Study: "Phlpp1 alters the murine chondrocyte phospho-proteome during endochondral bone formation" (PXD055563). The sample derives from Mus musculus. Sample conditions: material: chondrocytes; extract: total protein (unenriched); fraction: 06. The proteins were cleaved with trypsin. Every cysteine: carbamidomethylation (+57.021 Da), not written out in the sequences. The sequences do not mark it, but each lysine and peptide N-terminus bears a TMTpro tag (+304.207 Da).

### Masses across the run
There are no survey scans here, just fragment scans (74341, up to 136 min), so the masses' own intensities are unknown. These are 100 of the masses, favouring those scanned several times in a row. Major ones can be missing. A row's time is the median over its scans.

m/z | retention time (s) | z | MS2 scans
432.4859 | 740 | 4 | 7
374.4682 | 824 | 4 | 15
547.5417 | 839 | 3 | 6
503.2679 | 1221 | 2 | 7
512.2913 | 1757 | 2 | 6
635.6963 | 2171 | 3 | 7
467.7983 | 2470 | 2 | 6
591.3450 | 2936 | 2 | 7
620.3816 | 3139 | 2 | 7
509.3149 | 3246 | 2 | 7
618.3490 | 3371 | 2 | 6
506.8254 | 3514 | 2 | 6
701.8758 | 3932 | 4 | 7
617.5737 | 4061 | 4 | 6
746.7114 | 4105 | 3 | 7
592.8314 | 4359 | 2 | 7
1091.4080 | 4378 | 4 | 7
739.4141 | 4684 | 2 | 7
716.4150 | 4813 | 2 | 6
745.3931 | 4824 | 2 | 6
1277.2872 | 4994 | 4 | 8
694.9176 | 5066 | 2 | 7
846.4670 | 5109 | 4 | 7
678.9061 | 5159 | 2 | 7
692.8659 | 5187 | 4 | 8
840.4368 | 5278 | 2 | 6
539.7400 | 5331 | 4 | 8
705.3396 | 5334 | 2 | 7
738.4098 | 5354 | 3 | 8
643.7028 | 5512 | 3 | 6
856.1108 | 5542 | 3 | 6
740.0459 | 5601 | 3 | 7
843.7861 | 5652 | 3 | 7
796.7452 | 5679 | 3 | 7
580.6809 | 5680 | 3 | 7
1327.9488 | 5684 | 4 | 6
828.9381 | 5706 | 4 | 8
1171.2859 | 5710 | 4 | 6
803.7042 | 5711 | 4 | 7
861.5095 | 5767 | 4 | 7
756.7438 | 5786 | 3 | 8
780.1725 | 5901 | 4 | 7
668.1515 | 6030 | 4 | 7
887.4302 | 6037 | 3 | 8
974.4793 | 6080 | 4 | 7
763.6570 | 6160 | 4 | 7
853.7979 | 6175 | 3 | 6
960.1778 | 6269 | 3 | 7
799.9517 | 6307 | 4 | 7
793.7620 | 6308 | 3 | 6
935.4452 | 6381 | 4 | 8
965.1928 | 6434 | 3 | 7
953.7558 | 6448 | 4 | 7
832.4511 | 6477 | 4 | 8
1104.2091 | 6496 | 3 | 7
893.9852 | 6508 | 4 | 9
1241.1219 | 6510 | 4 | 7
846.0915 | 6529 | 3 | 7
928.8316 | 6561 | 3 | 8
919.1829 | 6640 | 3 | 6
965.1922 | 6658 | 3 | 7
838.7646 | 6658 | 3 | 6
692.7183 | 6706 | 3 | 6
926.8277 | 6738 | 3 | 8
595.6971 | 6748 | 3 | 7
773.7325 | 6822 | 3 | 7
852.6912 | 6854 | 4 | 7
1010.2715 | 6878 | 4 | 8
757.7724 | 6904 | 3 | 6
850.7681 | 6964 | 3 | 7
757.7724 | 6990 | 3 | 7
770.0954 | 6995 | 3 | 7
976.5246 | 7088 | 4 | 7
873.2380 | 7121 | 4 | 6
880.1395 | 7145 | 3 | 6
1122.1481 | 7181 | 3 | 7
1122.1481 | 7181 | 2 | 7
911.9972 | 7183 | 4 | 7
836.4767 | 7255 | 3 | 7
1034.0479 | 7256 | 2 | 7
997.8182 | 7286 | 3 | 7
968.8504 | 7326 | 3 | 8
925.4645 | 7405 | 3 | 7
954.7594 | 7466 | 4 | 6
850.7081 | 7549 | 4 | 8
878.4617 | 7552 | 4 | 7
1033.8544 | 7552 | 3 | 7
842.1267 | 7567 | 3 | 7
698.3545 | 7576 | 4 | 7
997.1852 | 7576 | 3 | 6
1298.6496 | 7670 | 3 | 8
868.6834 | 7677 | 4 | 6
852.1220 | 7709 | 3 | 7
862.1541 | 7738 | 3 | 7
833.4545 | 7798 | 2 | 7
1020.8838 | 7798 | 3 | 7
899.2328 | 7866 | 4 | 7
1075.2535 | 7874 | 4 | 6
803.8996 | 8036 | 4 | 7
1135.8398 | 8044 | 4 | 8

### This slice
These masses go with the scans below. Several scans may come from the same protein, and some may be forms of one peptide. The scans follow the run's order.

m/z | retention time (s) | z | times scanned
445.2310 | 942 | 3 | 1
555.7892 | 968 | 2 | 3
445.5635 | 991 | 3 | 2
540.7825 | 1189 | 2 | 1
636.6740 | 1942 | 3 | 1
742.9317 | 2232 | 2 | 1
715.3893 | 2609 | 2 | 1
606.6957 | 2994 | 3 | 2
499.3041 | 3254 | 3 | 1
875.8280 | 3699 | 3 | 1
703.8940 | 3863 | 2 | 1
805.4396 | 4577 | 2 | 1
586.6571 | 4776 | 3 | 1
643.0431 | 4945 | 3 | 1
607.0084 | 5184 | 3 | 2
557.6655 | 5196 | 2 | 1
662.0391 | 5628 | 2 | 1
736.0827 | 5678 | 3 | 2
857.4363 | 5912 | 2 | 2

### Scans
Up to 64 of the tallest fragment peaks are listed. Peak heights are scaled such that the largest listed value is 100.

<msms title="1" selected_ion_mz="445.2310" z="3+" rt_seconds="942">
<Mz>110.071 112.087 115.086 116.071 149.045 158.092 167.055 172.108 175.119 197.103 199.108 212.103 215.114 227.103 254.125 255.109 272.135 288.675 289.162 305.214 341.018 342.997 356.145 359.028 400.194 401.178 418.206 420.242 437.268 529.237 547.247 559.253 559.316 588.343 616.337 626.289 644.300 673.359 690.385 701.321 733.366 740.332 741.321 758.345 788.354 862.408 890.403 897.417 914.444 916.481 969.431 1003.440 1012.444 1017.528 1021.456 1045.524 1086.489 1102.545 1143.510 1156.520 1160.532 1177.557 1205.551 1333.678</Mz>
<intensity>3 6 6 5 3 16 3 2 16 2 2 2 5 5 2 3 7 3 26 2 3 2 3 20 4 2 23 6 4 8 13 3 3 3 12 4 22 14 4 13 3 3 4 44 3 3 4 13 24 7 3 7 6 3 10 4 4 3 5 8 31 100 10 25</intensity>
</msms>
Sequence: DRGGPEEGGR
Posterior probability: 99%
Protein: Nuclear receptor coactivator 5 (Ncoa5, Q91W39)
Labelled peaks: 175.119 is y1 +R | 289.162 is y3 +GG | 418.206 is y4 +E | 547.247 is y5 +E | 644.300 is y6 +P | 701.321 is y7 +G | 758.345 is y8 +G | 914.444 is y9 +R | 420.242 is b1 +D | 288.675 is b2²⁺ +R | 690.385 is b4 +GG | 916.481 is b6 +PE | 1045.524 is b7 +E | 1102.545 is b8 +G | 158.092 is y1-NH3 | 215.114 is y2-NH3 | 272.135 is y3-NH3 | 400.194 is y4-H2O | 401.178 is y4-NH3 | 529.237 is y5-H2O | 626.289 is y6-H2O | 740.332 is y8-H2O | 741.321 is y8-NH3 | 897.417 is y9-NH3 | 559.316 is b2-NH3 | 616.337 is b3-NH3 | 673.359 is b4-NH3 | 1017.528 is a7 | 1333.678 is precursor | 199.108 is int(PE-CO) | 212.103 is int(GGP) | 227.103 is int(PE) | 356.145 is int(PEE) | 112.087 is imm R-NH3 | 305.214 is tag ion

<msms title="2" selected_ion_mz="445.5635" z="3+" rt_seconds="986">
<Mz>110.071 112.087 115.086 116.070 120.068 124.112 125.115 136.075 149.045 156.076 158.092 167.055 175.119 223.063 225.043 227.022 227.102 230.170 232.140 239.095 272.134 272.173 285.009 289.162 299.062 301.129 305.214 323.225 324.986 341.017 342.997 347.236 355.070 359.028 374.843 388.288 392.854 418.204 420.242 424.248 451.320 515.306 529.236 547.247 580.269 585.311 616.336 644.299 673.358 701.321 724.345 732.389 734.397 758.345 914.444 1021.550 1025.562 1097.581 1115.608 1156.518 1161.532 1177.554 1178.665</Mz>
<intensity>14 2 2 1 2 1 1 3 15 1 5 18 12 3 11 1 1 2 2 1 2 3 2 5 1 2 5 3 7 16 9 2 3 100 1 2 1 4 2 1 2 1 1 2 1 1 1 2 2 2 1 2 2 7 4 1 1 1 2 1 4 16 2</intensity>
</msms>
Sequence: DRGGPEEGGR as its M+1 isotope
Posterior probability: 99%
Protein: Nuclear receptor coactivator 5 (Ncoa5, Q91W39)
Labelled peaks: 175.119 is y1 +R | 232.140 is y2 +G | 289.162 is y3 +G | 418.204 is y4 +E | 547.247 is y5 +E | 644.299 is y6 +P | 701.321 is y7 +G | 758.345 is y8 +G | 914.444 is y9 +R | 420.242 is b1 +D | 158.092 is y1-NH3 | 272.134 is y3-NH3 | 529.236 is y5-H2O | 616.336 is b3-NH3 | 673.358 is b4-NH3 | 112.087 is imm R-NH3 | 305.214 is tag ion

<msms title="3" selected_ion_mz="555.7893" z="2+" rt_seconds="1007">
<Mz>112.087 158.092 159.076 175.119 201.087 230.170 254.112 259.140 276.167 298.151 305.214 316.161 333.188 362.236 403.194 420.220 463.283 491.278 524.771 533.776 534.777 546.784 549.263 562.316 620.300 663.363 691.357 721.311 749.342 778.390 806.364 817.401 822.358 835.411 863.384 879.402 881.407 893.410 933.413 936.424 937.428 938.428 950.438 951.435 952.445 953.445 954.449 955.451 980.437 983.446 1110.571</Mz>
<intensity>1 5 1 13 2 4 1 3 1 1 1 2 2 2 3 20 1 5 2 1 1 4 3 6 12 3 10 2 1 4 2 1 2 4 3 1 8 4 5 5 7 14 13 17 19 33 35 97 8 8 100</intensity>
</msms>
Sequence: GEAESGTR
Posterior probability: 99%
Protein: Nucleolar MIF4G domain-containing protein 1 (Nom1, Q3UFM5)
Labelled peaks: 175.119 is y1 +R | 276.167 is y2 +T | 333.188 is y3 +G | 420.220 is y4 +S | 549.263 is y5 +E | 620.300 is y6 +A | 749.342 is y7 +E | 362.236 is b1 +G | 491.278 is b2 +E | 562.316 is b3 +A | 691.357 is b4 +E | 778.390 is b5 +S | 835.411 is b6 +G | 158.092 is y1-NH3 | 259.140 is y2-NH3 | 316.161 is y3-NH3 | 403.194 is y4-NH3 | 817.401 is b6-H2O | 463.283 is a2 | 663.363 is a4 | 546.784 is precursor-H2O²⁺ | 1110.571 is precursor | 112.087 is imm R-NH3 | 305.214 is tag ion

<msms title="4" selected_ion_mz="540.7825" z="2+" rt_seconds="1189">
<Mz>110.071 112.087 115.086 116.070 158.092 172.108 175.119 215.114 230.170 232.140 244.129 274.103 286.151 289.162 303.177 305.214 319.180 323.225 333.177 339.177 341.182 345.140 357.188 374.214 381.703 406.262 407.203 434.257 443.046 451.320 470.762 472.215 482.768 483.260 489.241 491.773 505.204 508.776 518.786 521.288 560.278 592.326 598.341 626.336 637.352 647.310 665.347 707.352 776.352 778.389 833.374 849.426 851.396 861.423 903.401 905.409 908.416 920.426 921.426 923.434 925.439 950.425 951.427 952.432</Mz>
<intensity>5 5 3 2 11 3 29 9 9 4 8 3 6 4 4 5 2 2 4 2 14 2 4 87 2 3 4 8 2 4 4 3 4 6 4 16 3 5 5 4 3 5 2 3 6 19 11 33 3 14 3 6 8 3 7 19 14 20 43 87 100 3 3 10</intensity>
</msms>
Sequence: ESADAAGR
Posterior probability: 98%
Protein: FERRY endosomal RAB5 effector complex subunit 3 (Ferry3, Q91YN0)
Labelled peaks: 175.119 is y1 +R | 232.140 is y2 +G | 303.177 is y3 +A | 374.214 is y4 +A | 489.241 is y5 +D | 560.278 is y6 +A | 647.310 is y7 +S | 434.257 is b1 +E | 521.288 is b2 +S | 592.326 is b3 +A | 707.352 is b4 +D | 778.389 is b5 +A | 849.426 is b6 +A | 158.092 is y1-NH3 | 215.114 is y2-NH3 | 286.151 is y3-NH3 | 357.188 is y4-NH3 | 472.215 is y5-NH3 | 406.262 is a1 | 274.103 is int(SAD) | 345.140 is int(SADA) | 112.087 is imm R-NH3 | 305.214 is tag ion

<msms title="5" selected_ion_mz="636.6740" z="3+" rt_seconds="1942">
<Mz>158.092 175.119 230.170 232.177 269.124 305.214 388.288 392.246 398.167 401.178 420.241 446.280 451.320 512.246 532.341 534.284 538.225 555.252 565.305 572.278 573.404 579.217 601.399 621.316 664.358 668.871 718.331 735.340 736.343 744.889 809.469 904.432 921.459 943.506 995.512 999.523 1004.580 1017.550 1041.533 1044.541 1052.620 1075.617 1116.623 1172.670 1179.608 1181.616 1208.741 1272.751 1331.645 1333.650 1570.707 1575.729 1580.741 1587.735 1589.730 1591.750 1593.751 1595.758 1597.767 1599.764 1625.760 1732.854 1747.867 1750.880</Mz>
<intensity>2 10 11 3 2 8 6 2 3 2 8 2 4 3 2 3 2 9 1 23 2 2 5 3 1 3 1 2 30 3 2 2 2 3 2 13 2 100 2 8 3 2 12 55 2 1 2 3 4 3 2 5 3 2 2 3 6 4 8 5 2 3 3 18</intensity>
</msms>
Sequence: DNSDPAKPGNER
Posterior probability: 99%
Protein: Hepatoma-derived growth factor-related protein 2 (Hdgfl2, Q3UMU9)
Labelled peaks: 175.119 is y1 +R | 572.278 is y5 | 1004.580 is y6 +K | 1075.617 is y7 +A | 1172.670 is y8 +P | 744.889 is y11²⁺ +NSD | 420.241 is b1 +D | 534.284 is b2 +N | 621.316 is b3 +S | 736.343 is b4 +D | 904.432 is b6 +PA | 668.871 is b7²⁺ +K | 158.092 is y1-NH3 | 401.178 is y3-NH3 | 555.252 is y5-NH3 | 718.331 is b4-H2O | 392.246 is a1 | 269.124 is int(PGN) | 398.167 is int(PGNE) | 601.399 is int(PAK) | 305.214 is tag ion

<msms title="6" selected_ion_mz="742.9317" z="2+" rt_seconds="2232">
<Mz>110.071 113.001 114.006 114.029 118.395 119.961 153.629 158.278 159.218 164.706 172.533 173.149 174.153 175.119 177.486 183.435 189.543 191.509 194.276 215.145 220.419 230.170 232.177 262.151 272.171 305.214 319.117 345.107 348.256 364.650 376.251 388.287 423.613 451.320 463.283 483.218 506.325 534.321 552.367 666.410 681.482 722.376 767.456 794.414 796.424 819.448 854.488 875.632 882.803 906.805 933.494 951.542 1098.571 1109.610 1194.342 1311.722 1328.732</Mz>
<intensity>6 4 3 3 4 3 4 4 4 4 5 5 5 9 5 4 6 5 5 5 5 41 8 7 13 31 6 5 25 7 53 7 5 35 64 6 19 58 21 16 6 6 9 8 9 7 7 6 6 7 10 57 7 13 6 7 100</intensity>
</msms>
Sequence: ASAPSTNTK
Posterior probability: 99%
Protein: Nucleolar MIF4G domain-containing protein 1 (Nom1, Q3UFM5)
Labelled peaks: 451.320 is y1 +K | 552.367 is y2 +T | 666.410 is y3 +N | 767.456 is y4 +T | 854.488 is y5 +S | 951.542 is y6 +P | 1109.610 is y8 +SA | 376.251 is b1 +A | 463.283 is b2 +S | 534.321 is b3 +A | 819.448 is b6 +PST | 933.494 is b7 +N | 348.256 is a1 | 506.325 is a3 | 305.214 is tag ion

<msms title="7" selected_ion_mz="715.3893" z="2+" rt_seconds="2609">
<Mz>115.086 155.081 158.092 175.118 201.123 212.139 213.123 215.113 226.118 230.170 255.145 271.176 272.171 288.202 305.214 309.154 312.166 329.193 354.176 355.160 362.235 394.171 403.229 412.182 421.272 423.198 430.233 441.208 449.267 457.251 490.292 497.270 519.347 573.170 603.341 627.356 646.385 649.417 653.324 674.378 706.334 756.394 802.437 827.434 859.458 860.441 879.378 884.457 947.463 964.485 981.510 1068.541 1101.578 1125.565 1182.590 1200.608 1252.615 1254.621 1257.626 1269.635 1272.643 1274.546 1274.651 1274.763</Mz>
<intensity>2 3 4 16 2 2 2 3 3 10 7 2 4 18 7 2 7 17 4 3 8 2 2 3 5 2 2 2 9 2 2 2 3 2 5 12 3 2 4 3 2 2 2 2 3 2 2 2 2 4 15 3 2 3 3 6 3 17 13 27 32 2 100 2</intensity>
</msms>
Sequence: GSPAAQLDGGPR
Posterior probability: 98%
Protein: Peroxisomal biogenesis factor 39 (Pex39, Q9D727)
Labelled peaks: 175.118 is y1 +R | 272.171 is y2 +P | 329.193 is y3 +G | 884.457 is y9 | 981.510 is y10 +P | 1068.541 is y11 +S | 362.235 is b1 +G | 449.267 is b2 +S | 1101.578 is b9 | 158.092 is y1-NH3 | 255.145 is y2-NH3 | 312.166 is y3-NH3 | 964.485 is y10-NH3 | 421.272 is a2 | 305.214 is tag ion

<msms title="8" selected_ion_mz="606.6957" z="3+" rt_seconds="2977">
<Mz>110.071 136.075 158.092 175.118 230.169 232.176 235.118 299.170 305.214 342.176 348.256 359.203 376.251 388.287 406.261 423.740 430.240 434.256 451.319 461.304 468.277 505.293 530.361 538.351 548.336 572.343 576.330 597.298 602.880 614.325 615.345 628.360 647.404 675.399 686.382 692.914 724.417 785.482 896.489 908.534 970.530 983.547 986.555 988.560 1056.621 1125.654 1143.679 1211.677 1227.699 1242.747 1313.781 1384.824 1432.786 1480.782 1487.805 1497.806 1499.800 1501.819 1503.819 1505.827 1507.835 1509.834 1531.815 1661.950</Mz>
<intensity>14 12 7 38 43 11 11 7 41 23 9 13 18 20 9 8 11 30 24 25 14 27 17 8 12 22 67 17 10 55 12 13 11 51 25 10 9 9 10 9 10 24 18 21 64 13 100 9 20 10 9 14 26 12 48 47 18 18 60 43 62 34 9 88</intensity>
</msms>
Sequence: EAAVPKPSAPSR
Posterior probability: 99%
Protein: 28S rRNA (cytosine-C(5))-methyltransferase (Nop2, Q922K7)
Labelled peaks: 175.118 is y1 +R | 359.203 is y3 +PS | 430.240 is y4 +A | 614.325 is y6 +PS | 1143.679 is y8 +PK | 572.343 is y8²⁺ | 1242.747 is y9 +V | 1313.781 is y10 +A | 1384.824 is y11 +A | 692.914 is y11²⁺ | 434.256 is b1 +E | 505.293 is b2 +A | 576.330 is b3 +A | 675.399 is b4 +V | 602.880 is b6²⁺ +PK | 158.092 is y1-NH3 | 342.176 is y3-NH3 | 597.298 is y6-NH3 | 406.261 is a1 | 548.336 is a3 | 647.404 is a4 | 785.482 is int(PKPSA) | 305.214 is tag ion

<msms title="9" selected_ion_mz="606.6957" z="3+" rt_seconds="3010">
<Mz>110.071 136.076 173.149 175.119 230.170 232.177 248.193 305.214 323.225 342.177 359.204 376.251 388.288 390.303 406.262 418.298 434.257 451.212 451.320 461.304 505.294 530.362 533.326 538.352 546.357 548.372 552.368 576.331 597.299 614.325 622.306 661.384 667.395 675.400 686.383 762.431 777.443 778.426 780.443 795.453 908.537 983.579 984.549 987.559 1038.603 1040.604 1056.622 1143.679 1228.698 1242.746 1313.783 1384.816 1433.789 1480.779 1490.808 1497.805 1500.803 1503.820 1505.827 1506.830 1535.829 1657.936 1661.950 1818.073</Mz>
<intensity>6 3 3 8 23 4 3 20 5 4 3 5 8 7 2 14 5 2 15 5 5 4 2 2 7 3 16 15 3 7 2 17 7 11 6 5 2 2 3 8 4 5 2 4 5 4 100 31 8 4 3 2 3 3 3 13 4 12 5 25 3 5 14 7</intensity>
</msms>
The same precursor as scan 8. Recurring here: scan 8's b4, y1, y3, y6, y8, y9, y10 and y11.
Sequence: EAAVPKPSAPSR
Posterior probability: 99%
Protein: 28S rRNA (cytosine-C(5))-methyltransferase (Nop2, Q922K7)
Labelled peaks: 175.119 is y1 +R | 359.204 is y3 +PS | 614.325 is y6 +PSA | 1143.679 is y8 +PK | 1242.746 is y9 +V | 1313.783 is y10 +A | 1384.816 is y11 +A | 434.257 is b1 +E | 505.294 is b2 +A | 576.331 is b3 +A | 675.400 is b4 +V | 342.177 is y3-NH3 | 597.299 is y6-NH3 | 406.262 is a1 | 1818.073 is precursor | 305.214 is tag ion

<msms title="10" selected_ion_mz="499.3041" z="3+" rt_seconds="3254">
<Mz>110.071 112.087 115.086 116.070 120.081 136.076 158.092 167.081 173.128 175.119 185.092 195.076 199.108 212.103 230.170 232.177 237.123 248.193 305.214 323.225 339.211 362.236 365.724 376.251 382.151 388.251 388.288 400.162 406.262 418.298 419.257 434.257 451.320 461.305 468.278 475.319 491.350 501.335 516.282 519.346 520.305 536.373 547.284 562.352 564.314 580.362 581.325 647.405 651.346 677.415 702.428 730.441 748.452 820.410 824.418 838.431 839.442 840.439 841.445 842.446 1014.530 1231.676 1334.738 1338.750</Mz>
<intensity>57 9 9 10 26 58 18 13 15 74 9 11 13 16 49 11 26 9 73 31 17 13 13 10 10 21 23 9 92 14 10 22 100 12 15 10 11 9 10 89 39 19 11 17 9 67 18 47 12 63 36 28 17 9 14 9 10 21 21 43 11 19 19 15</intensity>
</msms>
Sequence: TLQTAPEK
Posterior probability: 99%
Protein: Nucleolar complex protein 3 homolog (Noc3l, Q8VI84)
Labelled peaks: 451.320 is y1 +K | 580.362 is y2 +E | 677.415 is y3 +P | 339.211 is y3²⁺ | 406.262 is b1 +T | 519.346 is b2 +L | 647.405 is b3 +Q | 748.452 is b4 +T | 562.352 is y2-H2O | 365.724 is y4-H2O²⁺ | 501.335 is b2-H2O | 730.441 is b4-H2O | 491.350 is a2 | 305.214 is tag ion

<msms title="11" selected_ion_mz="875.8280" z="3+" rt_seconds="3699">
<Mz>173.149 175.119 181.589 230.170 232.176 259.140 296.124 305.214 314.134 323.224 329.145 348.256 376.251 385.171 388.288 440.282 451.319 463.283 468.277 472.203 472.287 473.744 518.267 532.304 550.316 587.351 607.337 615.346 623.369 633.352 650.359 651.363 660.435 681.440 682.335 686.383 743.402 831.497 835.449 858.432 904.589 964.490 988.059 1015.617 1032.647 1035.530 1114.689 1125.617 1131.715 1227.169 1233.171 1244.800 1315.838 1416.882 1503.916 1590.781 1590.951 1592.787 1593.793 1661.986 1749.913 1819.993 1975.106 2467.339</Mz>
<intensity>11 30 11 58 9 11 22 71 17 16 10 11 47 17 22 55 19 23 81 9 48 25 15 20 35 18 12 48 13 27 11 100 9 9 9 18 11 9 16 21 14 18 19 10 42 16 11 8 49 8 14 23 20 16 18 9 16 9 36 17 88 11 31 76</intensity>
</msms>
Sequence: ASSTPSEASSTALVQKPVTR
Posterior probability: 99%
Protein: Melanoma-associated antigen H1 (Mageh1, Q9NWG9)
Labelled peaks: 175.119 is y1 +R | 472.287 is y4 +PVT | 904.589 is y5 +K | 1032.647 is y6 +Q | 1131.715 is y7 +V | 1244.800 is y8 +L | 1315.838 is y9 +A | 1416.882 is y10 +T | 1503.916 is y11 +S | 1590.951 is y12 +S | 1661.986 is y13 +A | 831.497 is y13²⁺ | 1975.106 is y16 +PSE | 988.059 is y16²⁺ | 1125.617 is y19²⁺ +SST | 376.251 is b1 +A | 463.283 is b2 +S | 550.316 is b3 +S | 651.363 is b4 +T | 835.449 is b6 +PS | 964.490 is b7 +E | 1035.530 is b8 +A | 259.140 is y2-NH3 | 1015.617 is y6-NH3 | 1114.689 is y7-NH3 | 532.304 is b3-H2O | 633.352 is b4-H2O | 348.256 is a1 | 623.369 is a4 | 296.124 is int(PSE-H2O) | 314.134 is int(PSE) | 385.171 is int(PSEA) | 472.203 is int(PSEAS) | 660.435 is int(VQK) | 305.214 is tag ion

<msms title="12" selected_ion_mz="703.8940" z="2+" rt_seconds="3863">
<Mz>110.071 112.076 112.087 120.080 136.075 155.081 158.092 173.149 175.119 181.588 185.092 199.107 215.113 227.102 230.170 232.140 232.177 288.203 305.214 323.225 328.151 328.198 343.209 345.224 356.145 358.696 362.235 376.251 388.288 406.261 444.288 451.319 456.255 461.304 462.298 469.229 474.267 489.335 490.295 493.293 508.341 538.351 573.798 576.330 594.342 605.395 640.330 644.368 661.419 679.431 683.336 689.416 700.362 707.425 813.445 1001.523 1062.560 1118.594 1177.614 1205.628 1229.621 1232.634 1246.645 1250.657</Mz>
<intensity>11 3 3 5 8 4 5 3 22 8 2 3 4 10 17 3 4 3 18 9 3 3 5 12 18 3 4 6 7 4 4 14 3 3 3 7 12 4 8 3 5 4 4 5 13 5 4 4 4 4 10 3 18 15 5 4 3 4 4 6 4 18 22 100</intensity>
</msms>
Sequence: TSTIPEELGR
Posterior probability: 99%
Protein: Probable phospholipid-transporting ATPase IIB (Atp9b, P98195)
Labelled peaks: 175.119 is y1 +R | 232.140 is y2 +G | 345.224 is y3 +L | 474.267 is y4 +E | 700.362 is y6 +PE | 813.445 is y7 +I | 1001.523 is y9 +ST | 406.261 is b1 +T | 493.293 is b2 +S | 594.342 is b3 +T | 707.425 is b4 +I | 1062.560 is b7 +PEE | 158.092 is y1-NH3 | 215.113 is y2-NH3 | 328.198 is y3-NH3 | 456.255 is y4-H2O | 683.336 is y6-NH3 | 576.330 is b3-H2O | 689.416 is b4-H2O | 679.431 is a4 | 356.145 is int(PEE) | 469.229 is int(IPEE) | 112.087 is imm R-NH3 | 305.214 is tag ion

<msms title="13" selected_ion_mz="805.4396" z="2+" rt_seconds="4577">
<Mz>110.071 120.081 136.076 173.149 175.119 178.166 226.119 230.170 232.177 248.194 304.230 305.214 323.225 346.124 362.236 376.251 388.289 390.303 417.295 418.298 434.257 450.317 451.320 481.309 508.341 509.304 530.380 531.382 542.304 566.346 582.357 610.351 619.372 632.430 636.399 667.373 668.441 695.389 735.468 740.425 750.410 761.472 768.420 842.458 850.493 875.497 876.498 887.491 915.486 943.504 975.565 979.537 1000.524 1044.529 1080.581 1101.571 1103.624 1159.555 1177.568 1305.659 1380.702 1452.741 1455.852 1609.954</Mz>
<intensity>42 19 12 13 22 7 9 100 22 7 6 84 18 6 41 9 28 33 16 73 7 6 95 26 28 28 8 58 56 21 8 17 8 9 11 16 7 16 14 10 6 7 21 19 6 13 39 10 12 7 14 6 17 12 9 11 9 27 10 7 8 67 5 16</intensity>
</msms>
Sequence: GFTGTFEDK
Posterior probability: 99%
Protein: Platelet-derived growth factor receptor beta (Pdgfrb, P05622)
Labelled peaks: 451.320 is y1 +K | 566.346 is y2 +D | 695.389 is y3 +E | 842.458 is y4 +F | 943.504 is y5 +T | 1000.524 is y6 +G | 1101.571 is y7 +T | 362.236 is b1 +G | 509.304 is b2 +F | 610.351 is b3 +T | 667.373 is b4 +G | 768.420 is b5 +T | 915.486 is b6 +F | 1044.529 is b7 +E | 1159.555 is b8 +D | 750.410 is b5-H2O | 481.309 is a2 | 582.357 is a3 | 740.425 is a5 | 887.491 is a6 | 120.081 is imm F | 305.214 is tag ion
Probably mixed in: LITEDVQGK, 2+, precursor 805.98. Ions: 508.341 is y2 | 531.382 is b2 | 632.430 is b3 | 636.399 is y3 | 735.468 is y4 | 761.472 is b4 | 850.493 is y5 | 876.498 is b5 | 975.565 is b6 | 979.537 is y6 | 1080.581 is y7 | 1103.624 is b7

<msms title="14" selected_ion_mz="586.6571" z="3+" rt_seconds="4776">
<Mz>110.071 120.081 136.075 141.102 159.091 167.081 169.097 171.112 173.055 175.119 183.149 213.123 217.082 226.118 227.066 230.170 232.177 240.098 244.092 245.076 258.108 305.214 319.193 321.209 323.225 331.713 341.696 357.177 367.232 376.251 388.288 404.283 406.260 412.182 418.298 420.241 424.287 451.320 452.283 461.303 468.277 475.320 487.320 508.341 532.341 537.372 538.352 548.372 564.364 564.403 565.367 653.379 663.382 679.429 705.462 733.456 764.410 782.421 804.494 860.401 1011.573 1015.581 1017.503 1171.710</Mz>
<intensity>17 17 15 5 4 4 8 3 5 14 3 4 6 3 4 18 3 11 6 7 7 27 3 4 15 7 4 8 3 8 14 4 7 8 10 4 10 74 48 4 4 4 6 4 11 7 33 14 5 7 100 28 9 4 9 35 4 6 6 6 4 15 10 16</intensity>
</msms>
Sequence: FLPAAGDEN(deam)SK
Posterior probability: 99%
Protein: 28S rRNA (cytosine-C(5))-methyltransferase (Nop2, Q922K7)
Labelled peaks: 451.320 is y1 +K | 538.352 is y2 +S | 653.379 is y3 +N(deam) | 782.421 is y4 +E | 452.283 is b1 +F | 565.367 is b2 +L | 733.456 is b4 +PA | 804.494 is b5 +A | 764.410 is y4-H2O | 424.287 is a1 | 537.372 is a2 | 705.462 is a4 | 141.102 is int(PA-CO) | 169.097 is int(PA) | 173.055 is int(GD) | 217.082 is int(DE-CO) | 227.066 is int(DE-H2O) | 244.092 is int(AGD) | 245.076 is int(DE) | 412.182 is int(PAAGD) | 120.081 is imm F | 305.214 is tag ion

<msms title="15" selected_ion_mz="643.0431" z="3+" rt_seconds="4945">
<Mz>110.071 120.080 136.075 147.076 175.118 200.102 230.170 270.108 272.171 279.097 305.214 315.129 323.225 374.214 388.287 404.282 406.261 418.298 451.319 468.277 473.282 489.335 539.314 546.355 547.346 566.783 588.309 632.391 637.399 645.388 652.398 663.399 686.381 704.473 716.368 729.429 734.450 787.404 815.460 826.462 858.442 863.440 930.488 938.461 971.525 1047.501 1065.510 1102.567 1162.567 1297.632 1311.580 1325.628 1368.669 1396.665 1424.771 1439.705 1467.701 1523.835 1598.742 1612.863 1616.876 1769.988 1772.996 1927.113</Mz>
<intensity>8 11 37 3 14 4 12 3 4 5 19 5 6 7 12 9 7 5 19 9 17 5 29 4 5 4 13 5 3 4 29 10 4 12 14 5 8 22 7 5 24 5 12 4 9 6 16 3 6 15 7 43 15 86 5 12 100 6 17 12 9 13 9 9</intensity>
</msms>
Sequence: VVEFSELDKPR
Posterior probability: 90%
Protein: Nucleolar MIF4G domain-containing protein 1 (Nom1, Q3UFM5)
Labelled peaks: 175.118 is y1 +R | 272.171 is y2 +P | 704.473 is y3 +K | 1424.771 is y9 | 1523.835 is y10 +V | 404.282 is b1 +V | 632.391 is b3 +VE | 1927.113 is precursor | 120.080 is imm F | 305.214 is tag ion

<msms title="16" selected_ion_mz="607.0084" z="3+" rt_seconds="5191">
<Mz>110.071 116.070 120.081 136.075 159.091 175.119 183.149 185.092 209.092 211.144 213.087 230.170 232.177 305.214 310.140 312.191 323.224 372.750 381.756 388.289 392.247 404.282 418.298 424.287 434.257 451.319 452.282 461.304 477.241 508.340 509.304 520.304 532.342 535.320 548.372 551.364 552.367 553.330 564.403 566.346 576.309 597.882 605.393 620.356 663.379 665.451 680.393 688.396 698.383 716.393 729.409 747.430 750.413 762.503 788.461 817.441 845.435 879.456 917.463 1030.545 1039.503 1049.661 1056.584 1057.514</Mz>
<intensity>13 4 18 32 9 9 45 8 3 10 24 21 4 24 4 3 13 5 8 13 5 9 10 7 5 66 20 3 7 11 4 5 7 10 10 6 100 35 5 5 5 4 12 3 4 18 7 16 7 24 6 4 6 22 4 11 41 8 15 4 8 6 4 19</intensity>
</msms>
Sequence: FTYEPDPITK
Posterior probability: 99%
Protein: Signal transducer and activator of transcription 1 (Stat1, P42225)
Labelled peaks: 451.319 is y1 +K | 552.367 is y2 +T | 665.451 is y3 +I | 762.503 is y4 +P | 381.756 is y4²⁺ | 452.282 is b1 +F | 553.330 is b2 +T | 716.393 is b3 +Y | 845.435 is b4 +E | 1057.514 is b6 +PD | 372.750 is y4-H2O²⁺ | 535.320 is b2-H2O | 698.383 is b3-H2O | 1039.503 is b6-H2O | 424.287 is a1 | 688.396 is a3 | 817.441 is a4 | 183.149 is int(PI-CO) | 185.092 is int(PD-CO) | 211.144 is int(PI) | 213.087 is int(PD) | 310.140 is int(PDP) | 312.191 is int(PIT) | 120.081 is imm F | 136.075 is imm Y | 305.214 is tag ion

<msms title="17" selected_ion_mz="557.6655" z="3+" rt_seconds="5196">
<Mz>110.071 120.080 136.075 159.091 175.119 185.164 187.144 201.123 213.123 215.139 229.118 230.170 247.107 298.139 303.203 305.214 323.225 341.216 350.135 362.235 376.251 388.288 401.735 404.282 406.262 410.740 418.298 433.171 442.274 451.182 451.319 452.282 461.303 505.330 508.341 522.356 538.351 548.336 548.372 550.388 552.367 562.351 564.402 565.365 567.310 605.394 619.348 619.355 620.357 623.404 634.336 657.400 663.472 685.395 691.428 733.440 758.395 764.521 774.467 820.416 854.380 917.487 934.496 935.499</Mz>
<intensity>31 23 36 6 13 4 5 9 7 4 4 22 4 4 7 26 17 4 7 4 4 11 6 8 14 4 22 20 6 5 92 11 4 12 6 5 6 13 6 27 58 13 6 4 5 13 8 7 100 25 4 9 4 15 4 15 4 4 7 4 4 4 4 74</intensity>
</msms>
Sequence: TVDISDLATK
Posterior probability: 99%
Protein: Histone-lysine N-methyltransferase SETD2 (Setd2, E9Q5F9)
Labelled peaks: 451.319 is y1 +K | 552.367 is y2 +T | 623.404 is y3 +A | 406.262 is b1 +T | 505.330 is b2 +V | 620.357 is b3 +D | 733.440 is b4 +I | 935.499 is b6 +SD | 605.394 is y3-H2O | 303.203 is y3-H2O²⁺ | 917.487 is b6-H2O | 201.123 is int(IS) | 229.118 is int(DI) | 305.214 is tag ion

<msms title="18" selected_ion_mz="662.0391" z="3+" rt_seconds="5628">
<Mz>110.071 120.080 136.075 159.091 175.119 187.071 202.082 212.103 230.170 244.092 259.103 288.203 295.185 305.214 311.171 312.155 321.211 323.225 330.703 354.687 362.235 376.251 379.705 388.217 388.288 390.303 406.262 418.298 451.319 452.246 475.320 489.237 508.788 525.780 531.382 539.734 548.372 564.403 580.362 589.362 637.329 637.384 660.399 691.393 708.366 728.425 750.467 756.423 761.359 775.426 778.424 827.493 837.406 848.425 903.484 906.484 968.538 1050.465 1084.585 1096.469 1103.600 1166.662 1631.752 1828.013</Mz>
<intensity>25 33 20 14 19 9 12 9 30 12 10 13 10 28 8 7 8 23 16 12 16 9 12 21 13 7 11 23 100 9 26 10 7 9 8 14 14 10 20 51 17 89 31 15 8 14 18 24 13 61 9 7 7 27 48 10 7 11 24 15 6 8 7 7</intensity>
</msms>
Sequence: GLNADQLSMLGEK
Posterior probability: 99%
Protein: Signal transducer and activator of transcription 1 (Stat1, P42225)
Labelled peaks: 451.319 is y1 +K | 580.362 is y2 +E | 637.384 is y3 +G | 750.467 is y4 +L | 968.538 is y6 +SM | 362.235 is b1 +G | 475.320 is b2 +L | 589.362 is b3 +N | 660.399 is b4 +A | 775.426 is b5 +D | 903.484 is b6 +Q | 1103.600 is b8 +LS | 305.214 is tag ion

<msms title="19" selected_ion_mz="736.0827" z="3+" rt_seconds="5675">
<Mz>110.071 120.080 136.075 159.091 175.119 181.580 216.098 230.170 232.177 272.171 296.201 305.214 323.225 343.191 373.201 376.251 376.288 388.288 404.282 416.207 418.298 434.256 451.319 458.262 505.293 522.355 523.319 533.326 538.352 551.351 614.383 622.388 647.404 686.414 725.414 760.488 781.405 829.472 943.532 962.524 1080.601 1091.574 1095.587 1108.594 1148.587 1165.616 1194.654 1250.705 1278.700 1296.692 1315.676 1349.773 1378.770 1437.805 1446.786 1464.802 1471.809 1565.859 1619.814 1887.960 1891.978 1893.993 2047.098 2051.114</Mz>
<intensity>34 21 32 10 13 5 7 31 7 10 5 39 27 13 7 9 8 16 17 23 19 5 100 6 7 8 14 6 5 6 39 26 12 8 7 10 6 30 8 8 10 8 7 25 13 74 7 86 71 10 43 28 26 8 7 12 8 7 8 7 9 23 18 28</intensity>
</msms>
Sequence: LREFEEGLVSQYK
Posterior probability: 99%
Protein: Nucleolar complex protein 3 homolog (Noc3l, Q8VI84)
Labelled peaks: 451.319 is y1 +K | 614.383 is y2 +Y | 829.472 is y4 +SQ | 418.298 is b1 +L | 1108.594 is b6 | 1165.616 is b7 +G | 1278.700 is b8 +L | 1464.802 is b10 +VS | 725.414 is y3-NH3 | 686.414 is b3-NH3 | 962.524 is b5-NH3 | 1091.574 is b6-NH3 | 1148.587 is b7-NH3 | 1446.786 is b10-H2O | 1080.601 is a6 | 1250.705 is a8 | 120.080 is imm F | 136.075 is imm Y | 305.214 is tag ion

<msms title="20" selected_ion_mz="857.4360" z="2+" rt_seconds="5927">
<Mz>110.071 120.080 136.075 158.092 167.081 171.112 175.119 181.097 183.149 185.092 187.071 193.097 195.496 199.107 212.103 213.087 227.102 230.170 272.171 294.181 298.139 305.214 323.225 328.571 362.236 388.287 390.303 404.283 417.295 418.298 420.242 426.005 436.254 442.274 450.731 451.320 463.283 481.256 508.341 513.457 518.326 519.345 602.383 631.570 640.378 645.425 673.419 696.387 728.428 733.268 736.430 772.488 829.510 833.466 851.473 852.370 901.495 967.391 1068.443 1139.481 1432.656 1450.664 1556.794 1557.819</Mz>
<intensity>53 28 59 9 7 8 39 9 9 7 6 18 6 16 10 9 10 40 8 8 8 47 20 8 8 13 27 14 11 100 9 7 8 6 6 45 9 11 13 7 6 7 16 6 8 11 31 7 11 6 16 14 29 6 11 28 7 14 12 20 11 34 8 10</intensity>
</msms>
Sequence: unidentified
A peptide near this m/z would explain some peaks: IPSAVGYQPTLATDMGTMQER, 3+, precursor 857.44. Ions: 175.119 is y1 | 602.383 is b3 | 673.419 is b4 | 772.488 is b5 | 829.510 is b6 | 852.370 is y7 | 967.391 is y8 | 1068.443 is y9 | 1139.481 is y10 | 1450.664 is y13

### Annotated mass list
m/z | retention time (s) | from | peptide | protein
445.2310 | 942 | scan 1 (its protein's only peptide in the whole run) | DRGGPEEGGR | Ncoa5 (rests on one peptide)
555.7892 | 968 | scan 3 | GEAESGTR | Nom1
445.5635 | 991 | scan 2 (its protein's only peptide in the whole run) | DRGGPEEGGR as its M+1 isotope | Ncoa5 (rests on one peptide)
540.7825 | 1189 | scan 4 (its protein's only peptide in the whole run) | ESADAAGR | Ferry3 (rests on one peptide)
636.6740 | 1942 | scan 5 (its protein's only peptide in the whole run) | DNSDPAKPGNER | Hdgfl2 (rests on one peptide)
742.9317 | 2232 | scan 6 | ASAPSTNTK | Nom1
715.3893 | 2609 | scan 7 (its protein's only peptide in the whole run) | GSPAAQLDGGPR | Pex39 (rests on one peptide)
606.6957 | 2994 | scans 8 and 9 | EAAVPKPSAPSR | Nop2
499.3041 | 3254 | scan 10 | TLQTAPEK | Noc3l
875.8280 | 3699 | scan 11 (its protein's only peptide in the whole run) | ASSTPSEASSTALVQKPVTR | Mageh1 (rests on one peptide)
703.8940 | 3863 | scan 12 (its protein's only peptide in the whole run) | TSTIPEELGR | Atp9b (rests on one peptide)
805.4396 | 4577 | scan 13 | GFTGTFEDK | Pdgfrb
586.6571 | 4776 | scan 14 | FLPAAGDEN(deam)SK | Nop2
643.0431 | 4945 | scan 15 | VVEFSELDKPR | Nom1
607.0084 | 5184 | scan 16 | FTYEPDPITK | Stat1
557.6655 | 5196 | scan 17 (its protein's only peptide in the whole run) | TVDISDLATK | Setd2 (rests on one peptide)
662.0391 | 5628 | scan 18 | GLNADQLSMLGEK | Stat1
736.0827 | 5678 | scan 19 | LREFEEGLVSQYK | Noc3l
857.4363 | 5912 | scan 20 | unknown | -

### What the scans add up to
- Scans 3, 6 and 15: 3 peptides of Nucleolar MIF4G domain-containing protein 1 (Nom1, Q3UFM5). These scans cover residues 142-150, 287-294 and 761-771 of its 854 residues.
- Scans 8, 9 and 14: 2 peptides of 28S rRNA (cytosine-C(5))-methyltransferase (Nop2, Q922K7). These scans cover residues 32-42 and 690-701 of its 793 residues.
- Scans 10 and 19: 2 peptides of Nucleolar complex protein 3 homolog (Noc3l, Q8VI84). These scans cover residues 140-147 and 293-305 of its 807 residues.
- Scans 16 and 18: 2 peptides of Signal transducer and activator of transcription 1 (Stat1, P42225). These scans cover residues 287-296 and 513-525 of its 749 residues.